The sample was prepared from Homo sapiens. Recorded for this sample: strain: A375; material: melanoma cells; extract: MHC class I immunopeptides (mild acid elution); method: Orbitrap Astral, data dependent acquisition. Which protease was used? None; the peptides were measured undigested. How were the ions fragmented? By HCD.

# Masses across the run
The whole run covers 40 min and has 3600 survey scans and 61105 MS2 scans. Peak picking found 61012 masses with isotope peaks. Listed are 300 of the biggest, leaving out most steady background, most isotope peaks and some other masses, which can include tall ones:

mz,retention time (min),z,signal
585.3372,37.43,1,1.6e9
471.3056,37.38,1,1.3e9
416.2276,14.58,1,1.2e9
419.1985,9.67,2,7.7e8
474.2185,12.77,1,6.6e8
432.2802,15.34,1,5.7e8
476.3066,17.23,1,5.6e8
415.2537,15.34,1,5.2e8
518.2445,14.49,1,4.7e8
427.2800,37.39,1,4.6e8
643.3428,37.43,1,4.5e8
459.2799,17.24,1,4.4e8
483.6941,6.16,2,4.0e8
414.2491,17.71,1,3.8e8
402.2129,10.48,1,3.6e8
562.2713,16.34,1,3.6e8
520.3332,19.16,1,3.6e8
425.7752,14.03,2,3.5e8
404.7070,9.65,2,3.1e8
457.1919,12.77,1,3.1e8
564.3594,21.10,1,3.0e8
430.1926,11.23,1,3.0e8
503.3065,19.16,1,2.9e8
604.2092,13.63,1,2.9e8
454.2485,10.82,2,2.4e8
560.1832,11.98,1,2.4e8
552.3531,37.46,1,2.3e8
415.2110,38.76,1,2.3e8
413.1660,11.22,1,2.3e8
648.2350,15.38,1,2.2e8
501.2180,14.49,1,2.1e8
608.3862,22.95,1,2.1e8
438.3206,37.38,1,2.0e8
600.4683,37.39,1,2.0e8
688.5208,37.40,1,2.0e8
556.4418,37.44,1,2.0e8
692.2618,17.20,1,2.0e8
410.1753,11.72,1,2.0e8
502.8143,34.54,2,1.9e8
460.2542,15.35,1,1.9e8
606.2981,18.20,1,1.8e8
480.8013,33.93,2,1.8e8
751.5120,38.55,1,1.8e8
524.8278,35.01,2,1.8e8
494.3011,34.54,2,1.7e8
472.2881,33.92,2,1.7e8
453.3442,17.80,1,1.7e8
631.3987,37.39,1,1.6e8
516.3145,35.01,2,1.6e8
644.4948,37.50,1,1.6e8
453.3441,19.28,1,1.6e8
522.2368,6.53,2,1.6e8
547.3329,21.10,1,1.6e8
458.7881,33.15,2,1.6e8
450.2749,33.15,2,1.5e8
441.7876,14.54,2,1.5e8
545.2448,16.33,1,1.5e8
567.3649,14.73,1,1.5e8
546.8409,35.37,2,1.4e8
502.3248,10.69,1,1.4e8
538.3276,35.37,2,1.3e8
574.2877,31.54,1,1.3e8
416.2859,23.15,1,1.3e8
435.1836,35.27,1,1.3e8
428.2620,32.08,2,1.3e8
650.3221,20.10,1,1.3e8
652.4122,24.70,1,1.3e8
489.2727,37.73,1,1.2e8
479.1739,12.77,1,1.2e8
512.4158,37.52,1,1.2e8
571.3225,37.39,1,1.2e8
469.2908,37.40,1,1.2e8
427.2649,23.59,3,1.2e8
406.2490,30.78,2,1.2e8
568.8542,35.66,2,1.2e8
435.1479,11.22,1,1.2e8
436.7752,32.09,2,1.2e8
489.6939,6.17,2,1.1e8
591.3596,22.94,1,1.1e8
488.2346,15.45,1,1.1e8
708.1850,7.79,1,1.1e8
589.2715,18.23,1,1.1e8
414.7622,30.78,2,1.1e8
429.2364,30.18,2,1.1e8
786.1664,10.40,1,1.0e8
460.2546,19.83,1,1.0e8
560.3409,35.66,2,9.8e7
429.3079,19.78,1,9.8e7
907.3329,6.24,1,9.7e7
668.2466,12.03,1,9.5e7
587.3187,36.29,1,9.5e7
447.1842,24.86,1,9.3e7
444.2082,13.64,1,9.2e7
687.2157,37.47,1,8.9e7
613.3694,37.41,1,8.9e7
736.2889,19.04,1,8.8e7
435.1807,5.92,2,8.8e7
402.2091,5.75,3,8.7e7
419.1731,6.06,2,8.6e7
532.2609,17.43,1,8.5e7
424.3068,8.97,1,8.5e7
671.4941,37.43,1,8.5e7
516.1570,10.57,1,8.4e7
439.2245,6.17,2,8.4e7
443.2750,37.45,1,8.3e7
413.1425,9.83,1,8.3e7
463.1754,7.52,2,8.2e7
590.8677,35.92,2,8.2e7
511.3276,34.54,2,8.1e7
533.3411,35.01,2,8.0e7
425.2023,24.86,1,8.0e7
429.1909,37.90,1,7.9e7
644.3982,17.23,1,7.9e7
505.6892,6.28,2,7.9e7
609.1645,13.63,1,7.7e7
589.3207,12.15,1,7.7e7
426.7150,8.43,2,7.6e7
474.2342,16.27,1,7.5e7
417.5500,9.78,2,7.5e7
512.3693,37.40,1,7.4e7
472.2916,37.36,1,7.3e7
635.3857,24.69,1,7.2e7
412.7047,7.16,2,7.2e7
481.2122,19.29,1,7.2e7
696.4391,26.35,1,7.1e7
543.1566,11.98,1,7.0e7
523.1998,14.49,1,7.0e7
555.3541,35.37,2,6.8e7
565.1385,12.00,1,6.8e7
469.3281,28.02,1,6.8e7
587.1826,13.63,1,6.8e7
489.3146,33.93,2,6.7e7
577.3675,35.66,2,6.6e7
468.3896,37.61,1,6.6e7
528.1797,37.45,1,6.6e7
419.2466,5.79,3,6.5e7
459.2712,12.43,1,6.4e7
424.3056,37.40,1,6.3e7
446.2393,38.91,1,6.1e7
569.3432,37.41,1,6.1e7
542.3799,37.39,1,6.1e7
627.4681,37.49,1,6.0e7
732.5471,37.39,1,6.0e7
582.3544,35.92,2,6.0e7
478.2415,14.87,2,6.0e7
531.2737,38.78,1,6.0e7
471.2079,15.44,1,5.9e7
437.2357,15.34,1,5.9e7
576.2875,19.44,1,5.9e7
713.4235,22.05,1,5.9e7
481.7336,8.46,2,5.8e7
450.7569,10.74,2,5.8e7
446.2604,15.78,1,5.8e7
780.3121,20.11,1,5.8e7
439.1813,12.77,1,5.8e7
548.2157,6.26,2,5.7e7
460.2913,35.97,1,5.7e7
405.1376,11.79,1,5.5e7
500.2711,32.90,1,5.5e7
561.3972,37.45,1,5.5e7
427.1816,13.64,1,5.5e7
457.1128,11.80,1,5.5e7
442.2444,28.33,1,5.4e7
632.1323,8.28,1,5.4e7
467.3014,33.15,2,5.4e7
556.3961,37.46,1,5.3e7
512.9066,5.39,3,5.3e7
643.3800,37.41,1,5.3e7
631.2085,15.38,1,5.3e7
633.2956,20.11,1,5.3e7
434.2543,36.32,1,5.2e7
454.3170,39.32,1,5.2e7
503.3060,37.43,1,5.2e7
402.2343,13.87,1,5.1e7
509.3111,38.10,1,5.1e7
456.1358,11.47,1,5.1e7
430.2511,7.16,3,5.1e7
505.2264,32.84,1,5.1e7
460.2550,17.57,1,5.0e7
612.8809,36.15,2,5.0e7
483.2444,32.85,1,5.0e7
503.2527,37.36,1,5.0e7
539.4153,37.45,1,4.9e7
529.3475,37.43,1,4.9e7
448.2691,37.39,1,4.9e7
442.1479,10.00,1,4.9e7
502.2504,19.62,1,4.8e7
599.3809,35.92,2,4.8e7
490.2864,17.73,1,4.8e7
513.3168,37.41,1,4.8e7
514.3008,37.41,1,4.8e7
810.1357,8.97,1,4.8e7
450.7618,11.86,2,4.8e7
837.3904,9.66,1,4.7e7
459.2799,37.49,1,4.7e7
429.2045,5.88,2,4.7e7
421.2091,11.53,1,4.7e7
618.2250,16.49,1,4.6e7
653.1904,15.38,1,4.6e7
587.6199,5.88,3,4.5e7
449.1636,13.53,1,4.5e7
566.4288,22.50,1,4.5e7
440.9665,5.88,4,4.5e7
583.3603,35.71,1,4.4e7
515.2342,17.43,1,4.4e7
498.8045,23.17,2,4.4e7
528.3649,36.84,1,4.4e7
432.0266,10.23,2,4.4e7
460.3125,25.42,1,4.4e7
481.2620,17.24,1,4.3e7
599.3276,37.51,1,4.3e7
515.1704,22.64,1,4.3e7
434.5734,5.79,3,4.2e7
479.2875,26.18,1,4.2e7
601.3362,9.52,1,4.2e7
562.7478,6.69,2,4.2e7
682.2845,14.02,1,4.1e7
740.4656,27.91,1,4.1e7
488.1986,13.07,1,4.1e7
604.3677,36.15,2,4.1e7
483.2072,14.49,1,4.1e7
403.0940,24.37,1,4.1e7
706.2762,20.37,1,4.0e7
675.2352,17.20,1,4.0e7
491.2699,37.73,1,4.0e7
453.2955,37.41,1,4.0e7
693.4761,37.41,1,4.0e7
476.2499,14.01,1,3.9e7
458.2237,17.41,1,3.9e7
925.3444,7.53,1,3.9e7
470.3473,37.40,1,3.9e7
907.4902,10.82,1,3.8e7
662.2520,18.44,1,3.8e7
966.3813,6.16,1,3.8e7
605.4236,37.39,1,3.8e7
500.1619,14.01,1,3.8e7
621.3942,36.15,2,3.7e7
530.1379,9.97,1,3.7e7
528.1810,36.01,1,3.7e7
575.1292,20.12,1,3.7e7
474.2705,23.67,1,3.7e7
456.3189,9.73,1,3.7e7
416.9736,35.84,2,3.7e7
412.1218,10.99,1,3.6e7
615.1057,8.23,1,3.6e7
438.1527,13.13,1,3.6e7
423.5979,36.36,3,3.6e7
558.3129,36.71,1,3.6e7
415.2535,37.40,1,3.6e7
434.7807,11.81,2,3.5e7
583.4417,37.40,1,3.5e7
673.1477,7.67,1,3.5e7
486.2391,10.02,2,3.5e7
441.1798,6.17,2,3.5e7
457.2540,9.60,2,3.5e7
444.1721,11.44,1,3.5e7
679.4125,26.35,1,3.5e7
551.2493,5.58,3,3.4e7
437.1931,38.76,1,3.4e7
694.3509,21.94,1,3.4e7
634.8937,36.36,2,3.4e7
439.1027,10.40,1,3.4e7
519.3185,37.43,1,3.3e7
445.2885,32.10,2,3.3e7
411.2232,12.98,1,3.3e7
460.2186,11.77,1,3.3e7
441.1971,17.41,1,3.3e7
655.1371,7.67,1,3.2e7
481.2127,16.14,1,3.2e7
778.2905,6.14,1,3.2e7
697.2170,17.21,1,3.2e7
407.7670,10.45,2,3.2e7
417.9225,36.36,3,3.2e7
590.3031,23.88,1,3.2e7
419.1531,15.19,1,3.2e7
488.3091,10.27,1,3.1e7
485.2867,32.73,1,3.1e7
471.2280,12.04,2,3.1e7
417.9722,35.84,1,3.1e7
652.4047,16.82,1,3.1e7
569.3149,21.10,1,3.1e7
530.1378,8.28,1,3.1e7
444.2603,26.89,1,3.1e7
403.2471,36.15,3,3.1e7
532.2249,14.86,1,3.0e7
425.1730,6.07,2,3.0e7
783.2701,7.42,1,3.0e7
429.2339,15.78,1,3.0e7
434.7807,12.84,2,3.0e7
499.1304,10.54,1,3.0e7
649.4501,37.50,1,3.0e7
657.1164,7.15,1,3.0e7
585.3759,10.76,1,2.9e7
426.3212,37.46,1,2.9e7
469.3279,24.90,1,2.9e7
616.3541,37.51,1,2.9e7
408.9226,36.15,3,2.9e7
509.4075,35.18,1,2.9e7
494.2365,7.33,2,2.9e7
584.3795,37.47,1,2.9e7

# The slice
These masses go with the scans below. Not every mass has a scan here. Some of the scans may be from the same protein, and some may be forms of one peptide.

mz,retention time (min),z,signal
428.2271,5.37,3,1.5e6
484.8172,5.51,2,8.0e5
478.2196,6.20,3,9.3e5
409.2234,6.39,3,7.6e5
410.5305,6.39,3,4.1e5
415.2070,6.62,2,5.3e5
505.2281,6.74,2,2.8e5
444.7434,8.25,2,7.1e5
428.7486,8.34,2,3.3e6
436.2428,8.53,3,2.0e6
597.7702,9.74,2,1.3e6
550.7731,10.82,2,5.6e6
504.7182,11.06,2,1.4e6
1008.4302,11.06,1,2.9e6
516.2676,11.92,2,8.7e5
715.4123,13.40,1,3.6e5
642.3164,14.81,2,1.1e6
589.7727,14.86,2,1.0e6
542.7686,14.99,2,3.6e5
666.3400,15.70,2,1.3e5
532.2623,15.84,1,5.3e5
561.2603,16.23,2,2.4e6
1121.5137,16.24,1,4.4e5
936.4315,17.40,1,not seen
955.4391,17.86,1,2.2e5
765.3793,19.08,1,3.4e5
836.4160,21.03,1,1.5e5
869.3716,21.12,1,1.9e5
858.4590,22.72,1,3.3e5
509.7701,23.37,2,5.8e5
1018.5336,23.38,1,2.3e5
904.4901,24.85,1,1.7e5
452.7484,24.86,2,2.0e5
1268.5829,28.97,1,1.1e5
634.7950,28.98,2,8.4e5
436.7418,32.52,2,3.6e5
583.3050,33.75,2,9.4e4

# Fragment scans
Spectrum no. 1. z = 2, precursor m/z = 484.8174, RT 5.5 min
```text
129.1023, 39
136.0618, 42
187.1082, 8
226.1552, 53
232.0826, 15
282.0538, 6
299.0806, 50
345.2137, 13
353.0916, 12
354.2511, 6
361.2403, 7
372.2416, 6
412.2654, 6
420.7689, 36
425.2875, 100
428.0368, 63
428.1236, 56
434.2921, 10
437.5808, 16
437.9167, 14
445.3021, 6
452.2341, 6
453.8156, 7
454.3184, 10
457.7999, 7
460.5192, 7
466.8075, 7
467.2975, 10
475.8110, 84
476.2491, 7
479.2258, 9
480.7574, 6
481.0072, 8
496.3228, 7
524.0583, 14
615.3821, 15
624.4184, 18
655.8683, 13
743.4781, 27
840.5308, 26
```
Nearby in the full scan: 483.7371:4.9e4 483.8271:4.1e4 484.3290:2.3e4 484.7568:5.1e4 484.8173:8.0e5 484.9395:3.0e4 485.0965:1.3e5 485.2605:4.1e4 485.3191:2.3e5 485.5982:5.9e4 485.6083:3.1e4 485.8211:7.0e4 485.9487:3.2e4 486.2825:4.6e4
Candidates, best first:
* KPKAAKPKT (prob. 99%)
Protein: Histone H1.4 (H1-4, P10412)
Fragment ions: 345.2137: y3; 615.3821: y6; 743.4781: y7; 372.2416: y7^2+; 840.5308: y8; 420.7689: y8^2+; 226.1552: b2; 354.2511: b3; 425.2875: b4; 496.3228: b5; 624.4184: b6; 361.2403: b7^2+; 475.8110: p-H2O^2+

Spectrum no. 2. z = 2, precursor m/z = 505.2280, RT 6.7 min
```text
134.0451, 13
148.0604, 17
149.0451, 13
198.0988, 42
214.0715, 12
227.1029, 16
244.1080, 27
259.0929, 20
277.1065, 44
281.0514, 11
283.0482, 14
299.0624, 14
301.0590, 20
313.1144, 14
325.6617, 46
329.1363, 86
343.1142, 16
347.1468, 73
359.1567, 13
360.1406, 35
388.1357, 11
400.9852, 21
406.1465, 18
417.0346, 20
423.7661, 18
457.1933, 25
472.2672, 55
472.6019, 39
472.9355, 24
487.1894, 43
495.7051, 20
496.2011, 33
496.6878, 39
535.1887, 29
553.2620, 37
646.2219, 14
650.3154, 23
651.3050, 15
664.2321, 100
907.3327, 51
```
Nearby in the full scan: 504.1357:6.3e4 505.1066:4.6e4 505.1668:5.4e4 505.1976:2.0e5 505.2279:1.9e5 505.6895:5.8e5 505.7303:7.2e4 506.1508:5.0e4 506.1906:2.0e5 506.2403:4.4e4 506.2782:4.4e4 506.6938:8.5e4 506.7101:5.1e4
Candidates, best first:
* KDDPPPPED (prob. 99%)
Protein: S-phase kinase-associated protein 1 (SKP1, P63208)
Fragment ions: 134.0451: y1; 360.1406: y3; 457.1933: y4; 651.3050: y6; 359.1567: b3; 553.2620: b5; 650.3154: b6; 325.6617: b6^2+; 227.1029: b2-NH3

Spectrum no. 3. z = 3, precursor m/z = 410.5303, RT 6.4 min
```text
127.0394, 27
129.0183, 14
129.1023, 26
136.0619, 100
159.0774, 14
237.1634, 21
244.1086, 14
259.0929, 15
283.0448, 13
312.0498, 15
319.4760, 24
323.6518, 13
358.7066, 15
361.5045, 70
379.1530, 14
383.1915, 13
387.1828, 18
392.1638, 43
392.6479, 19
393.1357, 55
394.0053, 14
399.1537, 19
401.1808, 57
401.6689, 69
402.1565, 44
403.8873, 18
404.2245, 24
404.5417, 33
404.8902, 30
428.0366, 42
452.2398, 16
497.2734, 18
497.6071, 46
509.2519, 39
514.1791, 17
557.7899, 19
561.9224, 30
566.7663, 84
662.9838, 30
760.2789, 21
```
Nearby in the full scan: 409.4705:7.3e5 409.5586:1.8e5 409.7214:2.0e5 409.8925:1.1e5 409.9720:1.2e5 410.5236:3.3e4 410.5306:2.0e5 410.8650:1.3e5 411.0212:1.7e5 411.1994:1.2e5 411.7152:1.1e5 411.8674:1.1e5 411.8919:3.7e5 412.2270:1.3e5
Candidates, best first:
* PDADDQDVKRA (prob. 99%)
Protein: Zinc finger protein 830 (ZNF830, Q96NB3)
Fragment ions: 237.1634: y4^2+; 358.7066: y6^2+; 509.2519: y9^2+; 566.7663: y10^2+; 399.1537: b4; 514.1791: b5

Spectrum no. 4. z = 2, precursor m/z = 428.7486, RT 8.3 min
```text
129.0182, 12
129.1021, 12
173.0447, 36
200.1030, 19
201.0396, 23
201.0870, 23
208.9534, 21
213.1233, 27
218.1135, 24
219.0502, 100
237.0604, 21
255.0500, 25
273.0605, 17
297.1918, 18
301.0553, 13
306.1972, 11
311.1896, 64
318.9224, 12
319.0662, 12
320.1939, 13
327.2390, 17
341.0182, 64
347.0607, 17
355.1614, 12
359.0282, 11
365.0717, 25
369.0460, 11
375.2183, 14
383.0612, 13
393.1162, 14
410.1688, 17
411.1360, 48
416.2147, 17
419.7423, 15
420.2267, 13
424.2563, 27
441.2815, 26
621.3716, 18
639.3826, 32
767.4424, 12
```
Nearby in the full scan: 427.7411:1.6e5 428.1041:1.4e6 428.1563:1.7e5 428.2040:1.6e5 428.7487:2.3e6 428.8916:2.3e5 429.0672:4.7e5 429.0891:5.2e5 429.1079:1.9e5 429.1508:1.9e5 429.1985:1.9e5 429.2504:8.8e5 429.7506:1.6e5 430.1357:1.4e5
Candidates, best first:
* KVVNPTQA (prob. 99%)
Protein: Alpha-1-antiproteinase (SERPINA1, P34955, Bos taurus), a common contaminant
Fragment ions: 218.1135: y2; 416.2147: y4; 327.2390: b3; 441.2815: b4; 639.3826: b6; 320.1939: b6^2+; 767.4424: b7; 200.1030: y2-H2O; 201.0870: y2-NH3; 424.2563: b4-NH3; 621.3716: b6-H2O; 311.1896: b6-H2O^2+; 375.2183: b7-H2O^2+; 419.7423: p-H2O^2+

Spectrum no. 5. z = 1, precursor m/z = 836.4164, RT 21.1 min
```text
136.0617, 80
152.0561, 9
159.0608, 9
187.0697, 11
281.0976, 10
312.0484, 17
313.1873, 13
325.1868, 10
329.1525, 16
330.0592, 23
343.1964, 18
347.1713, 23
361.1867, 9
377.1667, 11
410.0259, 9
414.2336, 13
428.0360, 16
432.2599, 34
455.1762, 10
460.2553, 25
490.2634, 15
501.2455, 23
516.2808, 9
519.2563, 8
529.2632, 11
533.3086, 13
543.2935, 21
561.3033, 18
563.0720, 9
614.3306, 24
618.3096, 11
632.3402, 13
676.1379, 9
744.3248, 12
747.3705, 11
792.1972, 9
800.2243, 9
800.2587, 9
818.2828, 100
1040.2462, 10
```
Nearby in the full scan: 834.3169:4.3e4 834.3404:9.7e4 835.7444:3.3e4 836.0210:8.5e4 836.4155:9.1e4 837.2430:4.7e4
Candidates, best first:
* AFAGLTADA (prob. 99%)
Protein: Proteasome subunit alpha type-7 (PSMA7, O14818)
Fragment ions: 377.1667: y4; 618.3096: y7; 347.1713: b4; 460.2553: b5; 561.3033: b6; 632.3402: b7; 747.3705: b8; 187.0697: y2-H2O; 529.2632: y6-H2O; 543.2935: b6-H2O; 614.3306: b7-H2O; 432.2599: a5; 533.3086: a6; 343.1964: int AGLT

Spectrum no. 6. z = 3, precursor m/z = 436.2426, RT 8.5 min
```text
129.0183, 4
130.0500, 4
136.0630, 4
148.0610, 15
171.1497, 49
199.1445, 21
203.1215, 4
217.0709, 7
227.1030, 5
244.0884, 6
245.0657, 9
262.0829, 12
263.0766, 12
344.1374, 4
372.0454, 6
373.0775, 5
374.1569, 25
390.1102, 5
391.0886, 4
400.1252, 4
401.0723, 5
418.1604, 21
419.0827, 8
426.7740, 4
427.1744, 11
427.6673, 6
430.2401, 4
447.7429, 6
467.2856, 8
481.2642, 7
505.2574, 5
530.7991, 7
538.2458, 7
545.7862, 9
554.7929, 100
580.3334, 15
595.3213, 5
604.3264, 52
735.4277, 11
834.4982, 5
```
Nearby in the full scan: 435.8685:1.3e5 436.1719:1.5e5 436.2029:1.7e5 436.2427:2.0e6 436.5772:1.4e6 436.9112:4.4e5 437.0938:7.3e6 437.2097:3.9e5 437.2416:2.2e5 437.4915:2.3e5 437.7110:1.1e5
Candidates, best first:
* VVVDRKHVPEE (prob. 99%)
Protein: Bleomycin hydrolase (BLMH, Q13867)
Fragment ions: 148.0610: y1; 374.1569: y3; 447.7429: y7^2+; 505.2574: y8^2+; 554.7929: y9^2+; 604.3264: y10^2+; 199.1445: b2; 834.4982: b7; 467.2856: b8^2+; 580.3334: b10^2+; 130.0500: y1-H2O; 545.7862: y9-H2O^2+; 595.3213: y10-H2O^2+; 171.1497: a2; 430.2401: p-H2O^3+; 227.1030: int PE

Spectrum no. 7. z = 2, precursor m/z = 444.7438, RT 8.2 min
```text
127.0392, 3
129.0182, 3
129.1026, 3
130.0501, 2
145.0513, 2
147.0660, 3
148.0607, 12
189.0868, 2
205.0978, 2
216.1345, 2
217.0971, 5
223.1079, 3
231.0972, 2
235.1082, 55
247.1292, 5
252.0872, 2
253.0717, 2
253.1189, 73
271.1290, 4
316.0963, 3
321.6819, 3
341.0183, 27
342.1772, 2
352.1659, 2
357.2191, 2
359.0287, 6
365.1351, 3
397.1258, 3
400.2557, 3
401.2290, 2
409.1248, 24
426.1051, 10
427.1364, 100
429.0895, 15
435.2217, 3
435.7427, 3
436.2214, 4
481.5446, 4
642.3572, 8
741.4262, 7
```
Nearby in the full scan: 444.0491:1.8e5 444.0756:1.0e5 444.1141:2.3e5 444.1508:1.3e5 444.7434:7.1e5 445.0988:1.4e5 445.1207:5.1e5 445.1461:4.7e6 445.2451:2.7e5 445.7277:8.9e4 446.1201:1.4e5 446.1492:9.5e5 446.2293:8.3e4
Candidates, best first:
* SKLAGGQVE (prob. 80%)
* KSNLAQVE (prob. 10%)
Different peptides fit this precursor.
Protein: Alpha-endosulfine (ENSA, O43768), if the peptide is right
Fragment ions (best match): 148.0607: y1; 247.1292: y2; 401.2290: y8^2+; 216.1345: b2; 400.2557: b4; 642.3572: b7; 321.6819: b7^2+; 741.4262: b8; 130.0501: y1-H2O; 435.7427: p-H2O^2+

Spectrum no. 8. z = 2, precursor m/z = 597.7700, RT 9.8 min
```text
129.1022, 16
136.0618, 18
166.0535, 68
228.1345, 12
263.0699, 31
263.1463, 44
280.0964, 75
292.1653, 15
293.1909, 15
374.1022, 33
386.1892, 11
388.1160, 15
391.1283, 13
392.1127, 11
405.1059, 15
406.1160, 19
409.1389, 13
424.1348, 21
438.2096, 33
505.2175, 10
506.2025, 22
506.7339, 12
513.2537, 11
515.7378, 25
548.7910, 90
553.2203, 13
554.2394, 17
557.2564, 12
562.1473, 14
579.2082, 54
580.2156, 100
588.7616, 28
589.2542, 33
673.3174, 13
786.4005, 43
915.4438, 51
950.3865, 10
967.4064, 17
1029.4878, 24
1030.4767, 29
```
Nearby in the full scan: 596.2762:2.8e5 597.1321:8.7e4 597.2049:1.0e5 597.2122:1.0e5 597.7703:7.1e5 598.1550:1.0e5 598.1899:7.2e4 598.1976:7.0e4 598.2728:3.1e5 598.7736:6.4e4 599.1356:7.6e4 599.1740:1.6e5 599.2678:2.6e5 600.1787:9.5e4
Candidates, best first:
* GGLSKDDIENM(+15.99) (prob. 99%)
Protein: Stress-70 protein, mitochondrial (HSPA9, P38646)
Fragment ions: 166.0535: y1; 280.0964: y2; 409.1389: y3; 967.4064: y8; 228.1345: b3; 673.3174: b7; 786.4005: b8; 915.4438: b9; 1029.4878: b10; 263.0699: y2-NH3; 391.1283: y3-H2O; 392.1127: y3-NH3; 950.3865: y8-NH3; 506.7339: b10-NH3^2+; 588.7616: p-H2O^2+; 589.2542: p-NH3^2+; 1030.4767: b10 iso1

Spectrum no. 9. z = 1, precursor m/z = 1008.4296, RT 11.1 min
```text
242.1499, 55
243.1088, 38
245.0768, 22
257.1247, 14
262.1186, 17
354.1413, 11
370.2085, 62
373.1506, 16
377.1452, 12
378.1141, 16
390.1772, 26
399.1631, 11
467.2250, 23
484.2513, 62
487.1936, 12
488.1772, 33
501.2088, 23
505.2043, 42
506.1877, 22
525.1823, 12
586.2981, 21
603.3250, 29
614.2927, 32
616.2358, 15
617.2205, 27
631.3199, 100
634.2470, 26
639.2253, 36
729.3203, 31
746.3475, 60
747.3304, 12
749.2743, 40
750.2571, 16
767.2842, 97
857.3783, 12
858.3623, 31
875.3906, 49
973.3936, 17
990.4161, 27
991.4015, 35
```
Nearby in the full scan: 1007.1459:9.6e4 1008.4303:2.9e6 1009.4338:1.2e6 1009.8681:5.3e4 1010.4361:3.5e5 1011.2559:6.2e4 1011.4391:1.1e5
Candidates, best first:
* LQQNFDED (prob. 99%)
Protein: UV excision repair protein RAD23 homolog B (RAD23B, P54727)
Fragment ions: 378.1141: y3; 525.1823: y4; 639.2253: y5; 767.2842: y6; 242.1499: b2; 370.2085: b3; 484.2513: b4; 631.3199: b5; 746.3475: b6; 875.3906: b7; 245.0768: y2-H2O; 749.2743: y6-H2O; 750.2571: y6-NH3; 467.2250: b4-NH3; 614.2927: b5-NH3; 729.3203: b6-NH3; 857.3783: b7-H2O; 858.3623: b7-NH3; 603.3250: a5; 990.4161: p-H2O; 991.4015: p-NH3; 243.1088: int QN; 257.1247: int QQ; 262.1186: int NF; 377.1452: int NFD; 390.1772: int QNF; 505.2043: int QNFD; 506.1877: int NFDE

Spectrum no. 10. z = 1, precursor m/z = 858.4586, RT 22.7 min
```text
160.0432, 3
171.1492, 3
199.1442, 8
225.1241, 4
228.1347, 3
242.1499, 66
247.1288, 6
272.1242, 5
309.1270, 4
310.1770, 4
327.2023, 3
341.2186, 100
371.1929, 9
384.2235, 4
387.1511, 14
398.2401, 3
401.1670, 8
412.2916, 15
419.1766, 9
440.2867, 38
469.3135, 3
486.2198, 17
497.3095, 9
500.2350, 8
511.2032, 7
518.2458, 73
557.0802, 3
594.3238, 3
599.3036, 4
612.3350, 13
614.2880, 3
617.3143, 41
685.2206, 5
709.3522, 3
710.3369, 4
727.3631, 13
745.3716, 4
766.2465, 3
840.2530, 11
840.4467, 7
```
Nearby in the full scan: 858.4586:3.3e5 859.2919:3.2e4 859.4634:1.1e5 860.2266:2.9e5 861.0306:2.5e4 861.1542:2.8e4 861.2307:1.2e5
Candidates, best first:
* IQVVGDDL (prob. 99%)
Protein: Alpha-enolase (ENO1, P06733)
Fragment ions: 247.1288: y2; 419.1766: y4; 518.2458: y5; 617.3143: y6; 745.3716: y7; 242.1499: b2; 341.2186: b3; 440.2867: b4; 497.3095: b5; 612.3350: b6; 727.3631: b7; 401.1670: y4-H2O; 500.2350: y5-H2O; 599.3036: y6-H2O; 594.3238: b6-H2O; 709.3522: b7-H2O; 710.3369: b7-NH3; 412.2916: a4; 469.3135: a5; 840.4467: p-H2O; 171.1492: int VV-CO; 199.1442: int VV; 228.1347: int QV; 272.1242: int VGD; 327.2023: int QVV; 371.1929: int VVGD; 384.2235: int QVVG; 387.1511: int VGDD

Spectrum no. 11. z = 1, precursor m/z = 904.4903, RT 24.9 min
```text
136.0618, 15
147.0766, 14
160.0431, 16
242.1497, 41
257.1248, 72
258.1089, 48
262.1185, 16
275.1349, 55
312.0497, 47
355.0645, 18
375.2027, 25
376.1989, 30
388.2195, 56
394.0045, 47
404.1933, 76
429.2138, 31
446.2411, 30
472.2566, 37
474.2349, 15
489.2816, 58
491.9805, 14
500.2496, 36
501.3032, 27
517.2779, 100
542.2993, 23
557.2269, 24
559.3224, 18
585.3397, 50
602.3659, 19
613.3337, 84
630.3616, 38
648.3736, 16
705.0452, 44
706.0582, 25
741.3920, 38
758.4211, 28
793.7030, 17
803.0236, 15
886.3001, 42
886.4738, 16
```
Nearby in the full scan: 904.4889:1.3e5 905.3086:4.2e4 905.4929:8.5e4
Candidates, best first:
* AANFLLQQ (prob. 95%)
Protein: UV excision repair protein RAD23 homolog B (RAD23B, P54727)
Fragment ions: 147.0766: y1; 275.1349: y2; 388.2195: y3; 501.3032: y4; 648.3736: y5; 257.1248: b3; 404.1933: b4; 517.2779: b5; 630.3616: b6; 758.4211: b7; 500.2496: b5-NH3; 613.3337: b6-NH3; 741.3920: b7-NH3; 376.1989: a4; 489.2816: a5; 602.3659: a6; 886.4738: p-H2O; 242.1497: int LQ; 262.1185: int NF; 375.2027: int NFL; 446.2411: int ANFL

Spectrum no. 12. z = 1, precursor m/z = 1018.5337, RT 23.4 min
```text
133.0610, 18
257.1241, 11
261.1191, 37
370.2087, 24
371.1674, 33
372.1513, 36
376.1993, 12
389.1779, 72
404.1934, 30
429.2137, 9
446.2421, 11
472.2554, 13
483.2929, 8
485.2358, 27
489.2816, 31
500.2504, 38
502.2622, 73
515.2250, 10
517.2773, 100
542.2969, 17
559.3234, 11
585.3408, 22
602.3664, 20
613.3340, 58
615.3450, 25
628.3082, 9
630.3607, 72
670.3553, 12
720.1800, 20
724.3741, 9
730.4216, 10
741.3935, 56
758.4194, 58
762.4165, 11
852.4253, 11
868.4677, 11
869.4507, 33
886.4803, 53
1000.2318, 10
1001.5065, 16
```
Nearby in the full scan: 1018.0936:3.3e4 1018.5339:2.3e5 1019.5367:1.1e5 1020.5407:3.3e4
Against scan 11, the neutral mass is about 114.04 Da heavier. Recurring here: scan 11's b3, b4, b5, b6 and b7. Moved by the same mass: scan 11's y1 to 261.1191 (y2 here), y2 to 389.1779 (y3 here), y3 to 502.2622 (y4 here), y4 to 615.3450 (y5 here), y5 to 762.4165 (y6 here).
Candidates, best first:
* AANFLLQQN (prob. 99%)
Protein: UV excision repair protein RAD23 homolog B (RAD23B, P54727)
Fragment ions: 133.0610: y1; 261.1191: y2; 389.1779: y3; 502.2622: y4; 615.3450: y5; 762.4165: y6; 257.1241: b3; 404.1934: b4; 517.2773: b5; 630.3607: b6; 758.4194: b7; 886.4803: b8; 371.1674: y3-H2O; 485.2358: y4-NH3; 500.2504: b5-NH3; 613.3340: b6-NH3; 741.3935: b7-NH3; 868.4677: b8-H2O; 869.4507: b8-NH3; 376.1993: a4; 489.2816: a5; 602.3664: a6; 730.4216: a7; 1001.5065: p-NH3; 370.2087: int LQQ; 446.2421: int ANFL; 483.2929: int LLQQ

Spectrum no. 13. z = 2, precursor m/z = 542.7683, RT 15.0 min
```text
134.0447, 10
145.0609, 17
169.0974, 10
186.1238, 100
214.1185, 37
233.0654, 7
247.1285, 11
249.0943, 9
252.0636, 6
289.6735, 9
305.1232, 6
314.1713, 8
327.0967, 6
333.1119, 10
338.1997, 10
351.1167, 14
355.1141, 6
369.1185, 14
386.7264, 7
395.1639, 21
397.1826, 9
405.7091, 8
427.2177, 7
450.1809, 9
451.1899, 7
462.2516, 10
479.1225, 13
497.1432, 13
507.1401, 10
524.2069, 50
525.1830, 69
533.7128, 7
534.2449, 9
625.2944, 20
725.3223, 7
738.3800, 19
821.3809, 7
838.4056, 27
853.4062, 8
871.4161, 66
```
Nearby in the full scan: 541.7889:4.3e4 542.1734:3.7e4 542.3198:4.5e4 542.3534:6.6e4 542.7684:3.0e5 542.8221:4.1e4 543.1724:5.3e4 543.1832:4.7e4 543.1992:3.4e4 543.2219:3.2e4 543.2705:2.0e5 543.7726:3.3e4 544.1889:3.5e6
Candidates, best first:
* NVGTTHDLLD (prob. 90%)
Protein: Bleomycin hydrolase (BLMH, Q13867)
Fragment ions: 134.0447: y1; 247.1285: y2; 871.4161: y8; 214.1185: b2; 725.3223: b7; 838.4056: b8; 853.4062: y8-H2O; 821.3809: b8-NH3; 186.1238: a2; 397.1826: int GTTH

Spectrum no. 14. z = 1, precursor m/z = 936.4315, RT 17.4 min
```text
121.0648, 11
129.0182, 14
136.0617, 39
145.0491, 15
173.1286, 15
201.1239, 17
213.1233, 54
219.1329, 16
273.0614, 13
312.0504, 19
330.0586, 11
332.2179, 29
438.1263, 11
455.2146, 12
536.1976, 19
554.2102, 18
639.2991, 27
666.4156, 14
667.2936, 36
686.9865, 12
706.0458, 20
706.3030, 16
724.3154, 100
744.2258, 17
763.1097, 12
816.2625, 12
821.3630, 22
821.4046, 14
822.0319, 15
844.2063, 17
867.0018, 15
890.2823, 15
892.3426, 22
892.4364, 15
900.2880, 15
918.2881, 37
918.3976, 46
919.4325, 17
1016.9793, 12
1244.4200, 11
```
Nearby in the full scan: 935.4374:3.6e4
Candidates, best first:
* DPPDELGPP (prob. 95%)
Protein: GrpE protein homolog 2, mitochondrial (GRPEL2, Q8TAA5)
Fragment ions: 213.1233: y2; 821.4046: y8; 554.2102: b5; 667.2936: b6; 724.3154: b7; 821.3630: b8; 536.1976: b5-H2O; 706.3030: b7-H2O; 639.2991: a6; 455.2146: int PDEL

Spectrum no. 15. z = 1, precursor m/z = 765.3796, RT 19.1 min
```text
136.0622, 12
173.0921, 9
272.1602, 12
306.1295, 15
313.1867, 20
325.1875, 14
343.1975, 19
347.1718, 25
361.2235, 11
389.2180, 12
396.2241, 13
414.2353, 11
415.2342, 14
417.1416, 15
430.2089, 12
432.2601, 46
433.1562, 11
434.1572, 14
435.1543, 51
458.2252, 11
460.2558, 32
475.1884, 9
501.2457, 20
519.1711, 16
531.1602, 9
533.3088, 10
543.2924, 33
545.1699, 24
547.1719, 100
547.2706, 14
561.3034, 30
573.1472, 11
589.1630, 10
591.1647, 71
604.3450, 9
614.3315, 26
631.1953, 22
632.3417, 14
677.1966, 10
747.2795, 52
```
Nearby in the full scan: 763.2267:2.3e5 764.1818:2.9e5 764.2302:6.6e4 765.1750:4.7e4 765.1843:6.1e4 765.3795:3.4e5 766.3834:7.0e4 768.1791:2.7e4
Against scan 5, the neutral mass is about 71.04 Da lighter. Shared peaks include that scan's b4, b5, b6 and b7. Moved by the same mass: that scan's y4 to 306.1295 (y3 here), y7 to 547.2706 (y6 here).
Candidates, best first:
* AFAGLTAD (prob. 99%)
Protein: Proteasome subunit alpha type-7 (PSMA7, O14818)
Fragment ions: 306.1295: y3; 547.2706: y6; 347.1718: b4; 460.2558: b5; 561.3034: b6; 632.3417: b7; 458.2252: y5-H2O; 543.2924: b6-H2O; 614.3315: b7-H2O; 432.2601: a5; 533.3088: a6; 604.3450: a7; 272.1602: int GLT; 343.1975: int AGLT; 389.2180: int FAGL

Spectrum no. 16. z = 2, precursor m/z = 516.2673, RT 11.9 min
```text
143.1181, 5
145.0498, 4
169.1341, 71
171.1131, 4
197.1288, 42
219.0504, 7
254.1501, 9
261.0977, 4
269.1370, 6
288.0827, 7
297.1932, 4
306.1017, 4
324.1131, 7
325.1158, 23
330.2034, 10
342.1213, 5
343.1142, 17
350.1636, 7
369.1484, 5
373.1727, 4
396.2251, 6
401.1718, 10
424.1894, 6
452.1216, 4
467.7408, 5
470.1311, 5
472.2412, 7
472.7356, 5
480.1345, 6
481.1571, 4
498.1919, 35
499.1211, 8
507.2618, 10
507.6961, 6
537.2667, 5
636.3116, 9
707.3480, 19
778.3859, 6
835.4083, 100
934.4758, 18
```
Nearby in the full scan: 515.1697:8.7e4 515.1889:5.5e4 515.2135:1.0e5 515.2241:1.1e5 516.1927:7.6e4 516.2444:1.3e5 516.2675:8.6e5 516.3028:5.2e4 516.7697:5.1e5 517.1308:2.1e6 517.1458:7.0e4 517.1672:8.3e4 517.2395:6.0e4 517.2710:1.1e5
Candidates, best first:
* PVGAANFREA (prob. 99%)
Protein: Alpha-enolase (ENO1, P06733)
Fragment ions: 636.3116: y5; 707.3480: y6; 778.3859: y7; 835.4083: y8; 934.4758: y9; 467.7408: y9^2+; 197.1288: b2; 254.1501: b3; 396.2251: b5; 169.1341: a2; 507.2618: p-H2O^2+

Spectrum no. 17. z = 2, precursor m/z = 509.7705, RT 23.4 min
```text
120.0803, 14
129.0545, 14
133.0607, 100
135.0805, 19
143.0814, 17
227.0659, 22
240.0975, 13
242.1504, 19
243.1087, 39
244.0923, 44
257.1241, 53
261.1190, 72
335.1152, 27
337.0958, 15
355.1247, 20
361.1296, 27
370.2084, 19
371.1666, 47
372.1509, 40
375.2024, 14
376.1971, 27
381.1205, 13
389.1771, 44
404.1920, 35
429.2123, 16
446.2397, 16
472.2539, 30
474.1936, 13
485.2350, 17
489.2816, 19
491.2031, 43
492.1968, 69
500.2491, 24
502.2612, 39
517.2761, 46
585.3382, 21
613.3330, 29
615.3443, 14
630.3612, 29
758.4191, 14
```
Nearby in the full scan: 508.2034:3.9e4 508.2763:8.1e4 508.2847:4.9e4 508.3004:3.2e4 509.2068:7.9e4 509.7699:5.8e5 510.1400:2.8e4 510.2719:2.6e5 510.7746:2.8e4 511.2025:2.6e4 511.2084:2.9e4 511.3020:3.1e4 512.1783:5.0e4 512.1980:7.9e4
Same neutral mass as scan 12, at another charge and at about the same time. Shared peaks include scan 12's b5, b6, b7, y1, y2, y3, y4 and y5.
Candidates, best first:
* AANFLLQQN (prob. 99%)
Protein: UV excision repair protein RAD23 homolog B (RAD23B, P54727)
Fragment ions: 133.0607: y1; 261.1190: y2; 389.1771: y3; 502.2612: y4; 615.3443: y5; 143.0814: b2; 257.1241: b3; 404.1920: b4; 517.2761: b5; 630.3612: b6; 758.4191: b7; 243.1087: y2-H2O; 244.0923: y2-NH3; 371.1666: y3-H2O; 372.1509: y3-NH3; 485.2350: y4-NH3; 240.0975: b3-NH3; 500.2491: b5-NH3; 613.3330: b6-NH3; 376.1971: a4; 489.2816: a5; 242.1504: int LQ; 370.2084: int LQQ; 375.2024: int NFL; 446.2397: int ANFL; 120.0803: imm(F)

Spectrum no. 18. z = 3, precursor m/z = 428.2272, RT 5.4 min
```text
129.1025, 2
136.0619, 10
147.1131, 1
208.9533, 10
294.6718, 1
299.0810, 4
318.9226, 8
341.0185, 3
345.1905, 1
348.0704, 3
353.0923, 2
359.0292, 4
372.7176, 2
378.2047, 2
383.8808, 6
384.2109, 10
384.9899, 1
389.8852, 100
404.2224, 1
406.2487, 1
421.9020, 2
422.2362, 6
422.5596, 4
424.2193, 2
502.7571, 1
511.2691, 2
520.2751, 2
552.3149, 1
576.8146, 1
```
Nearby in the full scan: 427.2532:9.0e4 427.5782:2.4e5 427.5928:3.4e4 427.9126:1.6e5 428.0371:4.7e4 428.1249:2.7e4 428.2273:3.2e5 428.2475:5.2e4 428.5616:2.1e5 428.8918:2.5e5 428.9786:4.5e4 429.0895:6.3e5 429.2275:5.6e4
Candidates, best first:
* DPRPQHKYNK (prob. 90%)
Protein: Bleomycin hydrolase (BLMH, Q13867)
Fragment ions: 147.1131: y1; 424.2193: y3; 552.3149: y4; 345.1905: y5^2+; 389.8852: y9^3+; 129.1025: y1-H2O; 502.7571: b8-H2O^2+; 422.2362: p-H2O^3+; 422.5596: p-NH3^3+

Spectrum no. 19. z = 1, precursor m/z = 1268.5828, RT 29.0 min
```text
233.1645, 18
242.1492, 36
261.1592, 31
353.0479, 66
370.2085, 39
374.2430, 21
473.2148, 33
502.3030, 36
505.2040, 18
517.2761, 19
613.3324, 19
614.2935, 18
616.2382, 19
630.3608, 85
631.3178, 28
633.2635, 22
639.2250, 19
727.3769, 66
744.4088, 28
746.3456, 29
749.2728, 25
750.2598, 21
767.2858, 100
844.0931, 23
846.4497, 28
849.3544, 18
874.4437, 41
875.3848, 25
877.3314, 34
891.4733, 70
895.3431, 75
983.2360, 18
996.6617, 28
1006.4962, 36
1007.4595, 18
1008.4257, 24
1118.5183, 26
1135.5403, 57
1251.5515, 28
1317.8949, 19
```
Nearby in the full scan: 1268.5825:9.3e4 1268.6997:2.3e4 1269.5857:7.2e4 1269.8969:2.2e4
Compared with scan 9, this peptide measures about 260.15 Da heavier. Shared peaks include scan 9's y5 and y6. Moved by the same mass: that scan's b2 to 502.3030 (b4 here), b3 to 630.3608 (b5 here), b4 to 744.4088 (b6 here), b5 to 891.4733 (b7 here), b6 to 1006.4962 (b8 here).
Candidates, best first:
* FLLQQNFDED (prob. 99%)
Protein: UV excision repair protein RAD23 homolog B (RAD23B, P54727)
Fragment ions: 639.2250: y5; 767.2858: y6; 895.3431: y7; 1008.4257: y8; 261.1592: b2; 374.2430: b3; 502.3030: b4; 630.3608: b5; 744.4088: b6; 891.4733: b7; 1006.4962: b8; 1135.5403: b9; 749.2728: y6-H2O; 750.2598: y6-NH3; 877.3314: y7-H2O; 613.3324: b5-NH3; 727.3769: b6-NH3; 874.4437: b7-NH3; 1118.5183: b9-NH3; 233.1645: a2; 1251.5515: p-NH3; 242.1492: int LQ; 370.2085: int LQQ; 505.2040: int QNFD

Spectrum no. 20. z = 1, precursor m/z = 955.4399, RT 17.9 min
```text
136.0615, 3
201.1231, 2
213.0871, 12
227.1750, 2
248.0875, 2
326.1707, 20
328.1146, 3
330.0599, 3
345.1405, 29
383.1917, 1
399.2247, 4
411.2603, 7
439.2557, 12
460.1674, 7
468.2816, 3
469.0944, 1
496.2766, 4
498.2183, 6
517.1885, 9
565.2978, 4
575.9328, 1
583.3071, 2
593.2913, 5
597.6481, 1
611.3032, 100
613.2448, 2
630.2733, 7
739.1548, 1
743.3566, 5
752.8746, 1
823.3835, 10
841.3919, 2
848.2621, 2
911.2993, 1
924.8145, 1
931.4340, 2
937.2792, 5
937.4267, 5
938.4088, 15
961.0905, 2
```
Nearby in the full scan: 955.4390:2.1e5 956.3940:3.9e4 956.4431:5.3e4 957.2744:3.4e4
Candidates, best first:
* PDLLGDPDN (prob. 99%)
Protein: Cytochrome b (MT-CYB, P00156)
Fragment ions: 248.0875: y2; 345.1405: y3; 460.1674: y4; 517.1885: y5; 630.2733: y6; 743.3566: y7; 213.0871: b2; 326.1707: b3; 439.2557: b4; 496.2766: b5; 611.3032: b6; 823.3835: b8; 613.2448: y6-NH3; 593.2913: b6-H2O; 411.2603: a4; 468.2816: a5; 583.3071: a6; 937.4267: p-H2O; 938.4088: p-NH3; 227.1750: int LL; 328.1146: int DPD; 383.1917: int LGDP; 399.2247: int DLLG

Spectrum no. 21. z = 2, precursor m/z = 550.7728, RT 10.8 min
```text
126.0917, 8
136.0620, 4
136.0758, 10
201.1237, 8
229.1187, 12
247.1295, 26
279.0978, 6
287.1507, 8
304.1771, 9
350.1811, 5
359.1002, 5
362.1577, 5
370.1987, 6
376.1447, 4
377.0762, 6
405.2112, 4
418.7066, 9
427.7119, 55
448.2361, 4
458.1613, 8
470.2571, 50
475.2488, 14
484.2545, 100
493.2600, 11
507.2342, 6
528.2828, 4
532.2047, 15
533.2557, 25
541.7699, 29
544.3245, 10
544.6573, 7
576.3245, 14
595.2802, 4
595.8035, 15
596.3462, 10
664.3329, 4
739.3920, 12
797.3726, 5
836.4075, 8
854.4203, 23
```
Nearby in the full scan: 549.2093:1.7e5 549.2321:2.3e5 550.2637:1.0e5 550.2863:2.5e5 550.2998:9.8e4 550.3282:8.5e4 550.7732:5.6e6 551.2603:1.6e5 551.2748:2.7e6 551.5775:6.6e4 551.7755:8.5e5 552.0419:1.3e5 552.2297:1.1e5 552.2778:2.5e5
Candidates, best first:
* FRSGKYDLD (prob. 99%)
Protein: Alpha-enolase (ENO1, P06733)
Fragment ions: 247.1295: y2; 362.1577: y3; 797.3726: y7; 304.1771: b2; 448.2361: b4; 576.3245: b5; 739.3920: b6; 370.1987: b6^2+; 854.4203: b7; 427.7119: b7^2+; 484.2545: b8^2+; 229.1187: y2-H2O; 287.1507: b2-NH3; 836.4075: b7-H2O; 418.7066: b7-H2O^2+; 475.2488: b8-H2O^2+; 541.7699: p-H2O^2+; 279.0978: int YD; 136.0758: imm(Y)

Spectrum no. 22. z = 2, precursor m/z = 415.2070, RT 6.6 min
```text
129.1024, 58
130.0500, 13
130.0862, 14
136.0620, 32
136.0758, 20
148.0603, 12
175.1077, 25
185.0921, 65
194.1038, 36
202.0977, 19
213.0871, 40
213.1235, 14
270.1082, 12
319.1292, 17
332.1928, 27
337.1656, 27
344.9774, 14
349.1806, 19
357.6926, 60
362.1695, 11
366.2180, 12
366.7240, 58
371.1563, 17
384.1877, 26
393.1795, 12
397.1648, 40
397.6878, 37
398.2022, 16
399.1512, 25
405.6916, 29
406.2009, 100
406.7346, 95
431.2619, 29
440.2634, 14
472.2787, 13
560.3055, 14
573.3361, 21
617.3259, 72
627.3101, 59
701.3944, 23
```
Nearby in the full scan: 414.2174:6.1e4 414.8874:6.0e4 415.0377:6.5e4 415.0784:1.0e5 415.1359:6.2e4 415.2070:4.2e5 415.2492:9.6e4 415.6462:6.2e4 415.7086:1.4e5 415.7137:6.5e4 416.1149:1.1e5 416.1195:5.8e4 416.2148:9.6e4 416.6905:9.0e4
Candidates, best first:
* DPGEVNKA (prob. 99%)
Protein: Large ribosomal subunit protein mL39 (MRPL39, Q9NYK5)
Fragment ions: 332.1928: y3; 431.2619: y4; 560.3055: y5; 617.3259: y6; 357.6926: y7^2+; 213.0871: b2; 270.1082: b3; 399.1512: b4; 349.1806: y7-NH3^2+; 362.1695: b7-NH3^2+; 185.0921: a2; 371.1563: a4; 406.2009: p-H2O^2+

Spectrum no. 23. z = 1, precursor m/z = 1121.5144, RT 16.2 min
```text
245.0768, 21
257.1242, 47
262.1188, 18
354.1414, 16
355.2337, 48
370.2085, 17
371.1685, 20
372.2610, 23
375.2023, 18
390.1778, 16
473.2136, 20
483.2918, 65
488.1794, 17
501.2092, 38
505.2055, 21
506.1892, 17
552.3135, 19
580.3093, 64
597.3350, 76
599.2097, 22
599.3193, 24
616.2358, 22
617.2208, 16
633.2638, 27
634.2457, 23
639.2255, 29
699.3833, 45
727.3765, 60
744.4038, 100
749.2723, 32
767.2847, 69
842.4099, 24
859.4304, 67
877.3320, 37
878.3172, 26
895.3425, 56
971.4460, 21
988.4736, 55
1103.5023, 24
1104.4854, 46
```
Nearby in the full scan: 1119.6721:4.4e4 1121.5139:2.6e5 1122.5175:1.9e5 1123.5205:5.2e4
Relative to scan 9, this peptide measures about 113.08 Da heavier. Shared peaks include scan 9's y5 and y6. Moved by the same mass: that scan's b2 to 355.2337 (b3 here), b3 to 483.2918 (b4 here), b4 to 597.3350 (b5 here), b5 to 744.4038 (b6 here), b6 to 859.4304 (b7 here).
Candidates, best first:
* LLQQNFDED (prob. 99%)
Protein: UV excision repair protein RAD23 homolog B (RAD23B, P54727)
Fragment ions: 639.2255: y5; 767.2847: y6; 895.3425: y7; 355.2337: b3; 483.2918: b4; 597.3350: b5; 744.4038: b6; 859.4304: b7; 988.4736: b8; 245.0768: y2-H2O; 749.2723: y6-H2O; 877.3320: y7-H2O; 878.3172: y7-NH3; 580.3093: b5-NH3; 727.3765: b6-NH3; 842.4099: b7-NH3; 971.4460: b8-NH3; 1103.5023: p-H2O; 1104.4854: p-NH3; 257.1242: int QQ; 262.1188: int NF; 370.2085: int LQQ; 371.1685: int QQN; 390.1778: int QNF; 505.2055: int QNFD; 506.1892: int NFDE

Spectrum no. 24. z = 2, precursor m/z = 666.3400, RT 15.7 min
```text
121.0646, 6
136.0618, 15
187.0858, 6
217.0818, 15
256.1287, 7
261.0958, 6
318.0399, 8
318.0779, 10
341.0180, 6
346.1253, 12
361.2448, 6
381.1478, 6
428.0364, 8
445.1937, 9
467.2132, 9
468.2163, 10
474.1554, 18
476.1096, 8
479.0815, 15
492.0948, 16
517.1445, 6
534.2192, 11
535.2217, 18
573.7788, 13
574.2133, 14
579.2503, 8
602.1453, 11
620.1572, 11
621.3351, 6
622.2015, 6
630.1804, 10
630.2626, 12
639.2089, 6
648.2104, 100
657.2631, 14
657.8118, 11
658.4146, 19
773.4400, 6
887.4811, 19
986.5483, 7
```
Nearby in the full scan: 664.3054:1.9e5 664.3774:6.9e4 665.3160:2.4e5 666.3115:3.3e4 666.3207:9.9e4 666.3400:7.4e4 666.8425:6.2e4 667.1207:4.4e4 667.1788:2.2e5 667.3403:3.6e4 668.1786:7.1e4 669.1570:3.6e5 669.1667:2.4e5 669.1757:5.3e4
Candidates, best first:
* TDEVNDPSLTIK (prob. 98%)
Protein: Cytochrome c oxidase subunit 2 (MT-CO2, P00403)
Fragment ions: 361.2448: y3; 658.4146: y6; 773.4400: y7; 887.4811: y8; 986.5483: y9; 217.0818: b2; 346.1253: b3; 445.1937: b4

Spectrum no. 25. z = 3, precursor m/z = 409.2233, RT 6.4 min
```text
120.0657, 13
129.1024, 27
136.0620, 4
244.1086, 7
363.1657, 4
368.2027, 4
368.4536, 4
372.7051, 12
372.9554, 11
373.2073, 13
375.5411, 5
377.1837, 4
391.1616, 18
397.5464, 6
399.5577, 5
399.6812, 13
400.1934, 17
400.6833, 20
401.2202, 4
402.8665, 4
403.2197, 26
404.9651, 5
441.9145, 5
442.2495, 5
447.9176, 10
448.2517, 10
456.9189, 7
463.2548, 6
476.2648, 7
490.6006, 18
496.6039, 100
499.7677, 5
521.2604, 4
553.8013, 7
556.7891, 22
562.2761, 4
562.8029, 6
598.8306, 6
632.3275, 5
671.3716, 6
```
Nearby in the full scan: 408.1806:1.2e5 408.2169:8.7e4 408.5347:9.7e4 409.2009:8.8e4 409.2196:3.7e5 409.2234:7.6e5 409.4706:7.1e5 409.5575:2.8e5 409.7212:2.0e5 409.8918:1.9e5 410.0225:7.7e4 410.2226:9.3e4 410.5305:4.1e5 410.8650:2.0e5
Candidates, best first:
* LNKHEENLKT (prob. 90%)
Protein: Large ribosomal subunit protein uL29 (RPL35, P42766)
Fragment ions: 120.0657: y1; 499.7677: y8^2+; 556.7891: y9^2+; 553.8013: b9^2+; 476.2648: b4-NH3; 403.2197: p-H2O^3+

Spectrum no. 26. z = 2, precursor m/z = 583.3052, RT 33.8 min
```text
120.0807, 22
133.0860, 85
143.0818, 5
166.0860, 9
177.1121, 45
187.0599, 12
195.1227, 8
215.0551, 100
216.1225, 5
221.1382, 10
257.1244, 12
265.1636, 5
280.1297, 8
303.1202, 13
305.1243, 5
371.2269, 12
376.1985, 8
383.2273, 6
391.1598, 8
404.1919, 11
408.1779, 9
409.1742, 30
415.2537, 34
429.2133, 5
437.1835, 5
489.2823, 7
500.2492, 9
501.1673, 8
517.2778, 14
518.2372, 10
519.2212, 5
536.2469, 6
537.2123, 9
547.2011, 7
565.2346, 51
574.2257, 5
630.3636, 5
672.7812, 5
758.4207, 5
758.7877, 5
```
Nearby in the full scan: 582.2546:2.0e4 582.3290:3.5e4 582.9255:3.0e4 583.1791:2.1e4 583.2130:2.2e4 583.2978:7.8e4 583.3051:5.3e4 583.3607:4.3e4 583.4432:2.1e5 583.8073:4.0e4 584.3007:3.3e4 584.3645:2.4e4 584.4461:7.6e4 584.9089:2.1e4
Relative to scan 17, this peptide measures about 147.07 Da heavier. Recurring here: scan 17's b2, b3, b4, b5, b6 and b7. Shifted by that mass: scan 17's y1 to 280.1297 (y2 here), y3 to 536.2469 (y4 here).
Candidates, best first:
* AANFLLQQNF (prob. 99%)
Protein: UV excision repair protein RAD23 homolog B (RAD23B, P54727)
Fragment ions: 166.0860: y1; 280.1297: y2; 536.2469: y4; 143.0818: b2; 257.1244: b3; 404.1919: b4; 517.2778: b5; 630.3636: b6; 758.4207: b7; 391.1598: y3-NH3; 518.2372: y4-H2O; 519.2212: y4-NH3; 500.2492: b5-NH3; 376.1985: a4; 489.2823: a5; 120.0807: imm(F)

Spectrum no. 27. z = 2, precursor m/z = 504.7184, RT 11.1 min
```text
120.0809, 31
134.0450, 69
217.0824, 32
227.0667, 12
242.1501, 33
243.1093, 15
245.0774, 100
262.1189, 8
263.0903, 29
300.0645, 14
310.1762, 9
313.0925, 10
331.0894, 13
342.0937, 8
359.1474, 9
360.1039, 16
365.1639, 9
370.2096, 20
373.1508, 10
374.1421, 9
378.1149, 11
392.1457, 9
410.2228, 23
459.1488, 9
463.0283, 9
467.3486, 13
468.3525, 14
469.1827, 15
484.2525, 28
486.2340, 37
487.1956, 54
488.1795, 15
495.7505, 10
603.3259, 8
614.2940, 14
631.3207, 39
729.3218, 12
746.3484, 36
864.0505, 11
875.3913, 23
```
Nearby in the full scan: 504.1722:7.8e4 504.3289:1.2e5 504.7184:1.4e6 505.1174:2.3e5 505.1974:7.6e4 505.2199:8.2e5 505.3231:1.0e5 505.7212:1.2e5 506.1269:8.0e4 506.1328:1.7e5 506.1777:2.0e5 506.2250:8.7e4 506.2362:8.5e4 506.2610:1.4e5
The same neutral mass as scan 9, at another charge and at about the same time. Shared peaks include scan 9's b2, b3, b4, b5, b6, b7 and y3.
Candidates, best first:
* LQQNFDED (prob. 99%)
Protein: UV excision repair protein RAD23 homolog B (RAD23B, P54727)
Fragment ions: 134.0450: y1; 263.0903: y2; 378.1149: y3; 242.1501: b2; 370.2096: b3; 484.2525: b4; 631.3207: b5; 746.3484: b6; 875.3913: b7; 245.0774: y2-H2O; 360.1039: y3-H2O; 614.2940: b5-NH3; 729.3218: b6-NH3; 603.3259: a5; 243.1093: int QN; 262.1189: int NF; 392.1457: int FDE; 120.0809: imm(F)

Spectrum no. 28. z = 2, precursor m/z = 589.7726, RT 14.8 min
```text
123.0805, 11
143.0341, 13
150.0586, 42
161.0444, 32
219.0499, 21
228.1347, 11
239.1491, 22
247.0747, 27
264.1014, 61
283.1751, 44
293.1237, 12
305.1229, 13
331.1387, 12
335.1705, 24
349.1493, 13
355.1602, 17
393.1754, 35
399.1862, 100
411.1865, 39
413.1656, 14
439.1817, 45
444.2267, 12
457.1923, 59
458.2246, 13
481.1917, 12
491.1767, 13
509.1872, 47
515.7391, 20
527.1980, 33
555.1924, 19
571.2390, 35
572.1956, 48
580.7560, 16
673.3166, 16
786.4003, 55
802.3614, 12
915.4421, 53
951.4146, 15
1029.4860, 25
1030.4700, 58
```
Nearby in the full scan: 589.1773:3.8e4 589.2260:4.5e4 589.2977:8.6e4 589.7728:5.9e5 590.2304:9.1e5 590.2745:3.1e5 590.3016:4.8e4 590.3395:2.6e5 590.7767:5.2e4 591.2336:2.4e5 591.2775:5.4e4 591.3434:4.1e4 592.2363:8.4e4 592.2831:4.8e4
Relative to scan 8, the neutral mass is about 15.99 Da lighter. Recurring here: that scan's b3, b7, b8, b9 and b10. Shifted by that mass: that scan's y1 to 150.0586, y2 to 264.1014, y8 to 951.4146.
Candidates, best first:
* GGLSKDDIENM (prob. 99%)
Protein: Stress-70 protein, mitochondrial (HSPA9, P38646)
Fragment ions: 150.0586: y1; 264.1014: y2; 951.4146: y8; 228.1347: b3; 673.3166: b7; 786.4003: b8; 915.4421: b9; 458.2246: b9^2+; 1029.4860: b10; 247.0747: y2-NH3

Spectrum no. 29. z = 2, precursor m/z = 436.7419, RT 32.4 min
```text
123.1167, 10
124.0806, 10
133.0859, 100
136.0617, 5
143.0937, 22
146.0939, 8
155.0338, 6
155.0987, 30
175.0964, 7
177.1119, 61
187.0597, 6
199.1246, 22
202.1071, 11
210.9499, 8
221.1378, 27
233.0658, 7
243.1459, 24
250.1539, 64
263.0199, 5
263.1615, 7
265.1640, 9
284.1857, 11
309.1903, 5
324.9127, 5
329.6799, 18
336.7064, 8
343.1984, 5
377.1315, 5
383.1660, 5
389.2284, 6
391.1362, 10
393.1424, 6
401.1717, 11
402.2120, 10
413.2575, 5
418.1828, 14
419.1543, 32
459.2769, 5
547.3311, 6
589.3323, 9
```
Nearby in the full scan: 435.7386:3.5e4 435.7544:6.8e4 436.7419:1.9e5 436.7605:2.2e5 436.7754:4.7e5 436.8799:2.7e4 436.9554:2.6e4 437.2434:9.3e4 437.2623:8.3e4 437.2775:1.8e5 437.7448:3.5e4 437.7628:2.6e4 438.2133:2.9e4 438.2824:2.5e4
Candidates, best first: unassigned

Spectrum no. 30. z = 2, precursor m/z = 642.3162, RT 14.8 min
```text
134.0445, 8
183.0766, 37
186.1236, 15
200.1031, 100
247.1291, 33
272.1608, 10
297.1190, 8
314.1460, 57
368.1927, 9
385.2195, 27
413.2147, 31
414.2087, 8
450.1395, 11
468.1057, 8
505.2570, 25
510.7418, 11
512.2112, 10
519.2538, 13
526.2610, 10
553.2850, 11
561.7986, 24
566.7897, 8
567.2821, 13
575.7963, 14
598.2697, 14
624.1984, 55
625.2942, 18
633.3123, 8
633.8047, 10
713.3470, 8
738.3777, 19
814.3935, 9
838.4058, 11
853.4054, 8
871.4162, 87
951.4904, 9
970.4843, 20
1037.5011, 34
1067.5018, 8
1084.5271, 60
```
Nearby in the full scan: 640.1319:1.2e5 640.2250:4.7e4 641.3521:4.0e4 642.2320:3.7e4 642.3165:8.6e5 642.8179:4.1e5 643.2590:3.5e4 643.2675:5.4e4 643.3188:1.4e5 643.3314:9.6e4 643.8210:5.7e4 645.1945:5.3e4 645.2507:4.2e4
Compared with scan 13, this peptide measures about 199.10 Da heavier. The peaks in common include scan 13's y1, y2 and y8. Moved by the same mass: scan 13's b2 to 413.2147 (b4 here), b8 to 1037.5011 (b10 here).
Candidates, best first:
* AQNVGTTHDLLD (prob. 99%)
Protein: Bleomycin hydrolase (BLMH, Q13867)
Fragment ions: 134.0445: y1; 247.1291: y2; 713.3470: y6; 814.3935: y7; 871.4162: y8; 970.4843: y9; 1084.5271: y10; 200.1031: b2; 314.1460: b3; 413.2147: b4; 1037.5011: b10; 519.2538: b10^2+; 575.7963: b11^2+; 853.4054: y8-H2O; 1067.5018: y10-NH3; 183.0766: b2-NH3; 297.1190: b3-NH3; 510.7418: b10-NH3^2+; 566.7897: b11-H2O^2+; 567.2821: b11-NH3^2+; 385.2195: a4; 633.3123: p-H2O^2+; 633.8047: p-NH3^2+

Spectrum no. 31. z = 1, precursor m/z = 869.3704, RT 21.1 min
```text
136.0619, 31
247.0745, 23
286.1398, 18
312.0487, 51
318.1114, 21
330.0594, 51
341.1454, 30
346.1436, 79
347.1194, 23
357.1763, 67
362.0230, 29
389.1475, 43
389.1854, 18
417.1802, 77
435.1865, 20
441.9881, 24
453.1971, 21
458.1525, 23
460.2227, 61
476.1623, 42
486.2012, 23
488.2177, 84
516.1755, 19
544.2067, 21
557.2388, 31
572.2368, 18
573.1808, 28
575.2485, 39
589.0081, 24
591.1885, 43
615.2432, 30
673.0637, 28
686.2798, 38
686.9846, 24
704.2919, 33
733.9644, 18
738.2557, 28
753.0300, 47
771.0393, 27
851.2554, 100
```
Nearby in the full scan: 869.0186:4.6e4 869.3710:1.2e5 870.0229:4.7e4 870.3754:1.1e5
Candidates, best first:
* MDVAASEF (prob. 99%)
Protein: Alpha-enolase (ENO1, P06733) (or a close relative)
Fragment ions: 453.1971: y4; 247.0745: b2; 346.1436: b3; 417.1802: b4; 488.2177: b5; 575.2485: b6; 704.2919: b7; 435.1865: y4-H2O; 557.2388: b6-H2O; 686.2798: b7-H2O; 389.1854: a4; 460.2227: a5; 286.1398: int DVA; 357.1763: int DVAA

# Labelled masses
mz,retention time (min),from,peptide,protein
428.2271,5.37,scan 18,DPRPQHKYNK,BLMH
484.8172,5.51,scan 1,KPKAAKPKT,H1-4
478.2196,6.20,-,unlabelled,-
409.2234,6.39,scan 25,LNKHEENLKT,RPL35
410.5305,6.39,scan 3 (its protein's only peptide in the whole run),PDADDQDVKRA,ZNF830 (rests on one peptide)
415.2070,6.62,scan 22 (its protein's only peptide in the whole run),DPGEVNKA,MRPL39 (rests on one peptide)
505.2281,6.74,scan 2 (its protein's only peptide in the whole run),KDDPPPPED,SKP1 (rests on one peptide)
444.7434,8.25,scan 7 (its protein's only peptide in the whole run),SKLAGGQVE (uncertain),"ENSA, if the peptide is right (rests on one peptide)"
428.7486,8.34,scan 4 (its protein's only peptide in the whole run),KVVNPTQA,"SERPINA1 of Bos taurus, a contaminant (rests on one peptide)"
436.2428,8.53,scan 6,VVVDRKHVPEE,BLMH
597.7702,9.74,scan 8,GGLSKDDIENM(+15.99),HSPA9
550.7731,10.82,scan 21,FRSGKYDLD,ENO1
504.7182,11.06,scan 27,LQQNFDED,RAD23B
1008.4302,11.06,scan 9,LQQNFDED,RAD23B
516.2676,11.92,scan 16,PVGAANFREA,ENO1
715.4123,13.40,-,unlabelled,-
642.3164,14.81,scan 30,AQNVGTTHDLLD,BLMH
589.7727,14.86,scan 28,GGLSKDDIENM,HSPA9
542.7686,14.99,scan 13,NVGTTHDLLD,BLMH
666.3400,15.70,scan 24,TDEVNDPSLTIK,MT-CO2
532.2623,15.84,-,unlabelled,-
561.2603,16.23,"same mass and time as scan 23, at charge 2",LLQQNFDED,RAD23B
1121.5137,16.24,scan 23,LLQQNFDED,RAD23B
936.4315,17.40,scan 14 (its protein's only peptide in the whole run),DPPDELGPP,GRPEL2 (rests on one peptide)
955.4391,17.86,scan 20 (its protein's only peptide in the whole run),PDLLGDPDN,MT-CYB (rests on one peptide)
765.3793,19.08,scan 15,AFAGLTAD,PSMA7
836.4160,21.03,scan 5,AFAGLTADA,PSMA7
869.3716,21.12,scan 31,MDVAASEF,ENO1 (or a close relative)
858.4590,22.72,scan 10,IQVVGDDL,ENO1
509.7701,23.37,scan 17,AANFLLQQN,RAD23B
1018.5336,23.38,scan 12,AANFLLQQN,RAD23B
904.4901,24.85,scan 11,AANFLLQQ,RAD23B
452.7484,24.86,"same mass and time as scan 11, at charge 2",AANFLLQQ,RAD23B
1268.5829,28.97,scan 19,FLLQQNFDED,RAD23B
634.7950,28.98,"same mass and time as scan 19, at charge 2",FLLQQNFDED,RAD23B
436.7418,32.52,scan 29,unlabelled,-
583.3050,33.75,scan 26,AANFLLQQNF,RAD23B

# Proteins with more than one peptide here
- Scans 5 and 15: 2 peptides of Proteasome subunit alpha type-7 (PSMA7, O14818). These scans cover residues 72-80 of its 248 residues.
- Scans 6, 13, 18 and 30: 4 peptides of Bleomycin hydrolase (BLMH, Q13867). These scans cover residues 27-38, 273-282 and 422-432 of its 455 residues.
- Scans 9, 11, 12, 17, 19, 23, 26 and 27: 6 peptides of UV excision repair protein RAD23 homolog B (RAD23B, P54727). These scans cover residues 397-409 of its 409 residues.
- Scans 10, 16, 21 and 31: 4 peptides of Alpha-enolase (ENO1, P06733). These scans cover residues 172-181, 244-260 and 313-320 of its 434 residues. 1 of the peptides could also come from a close relative.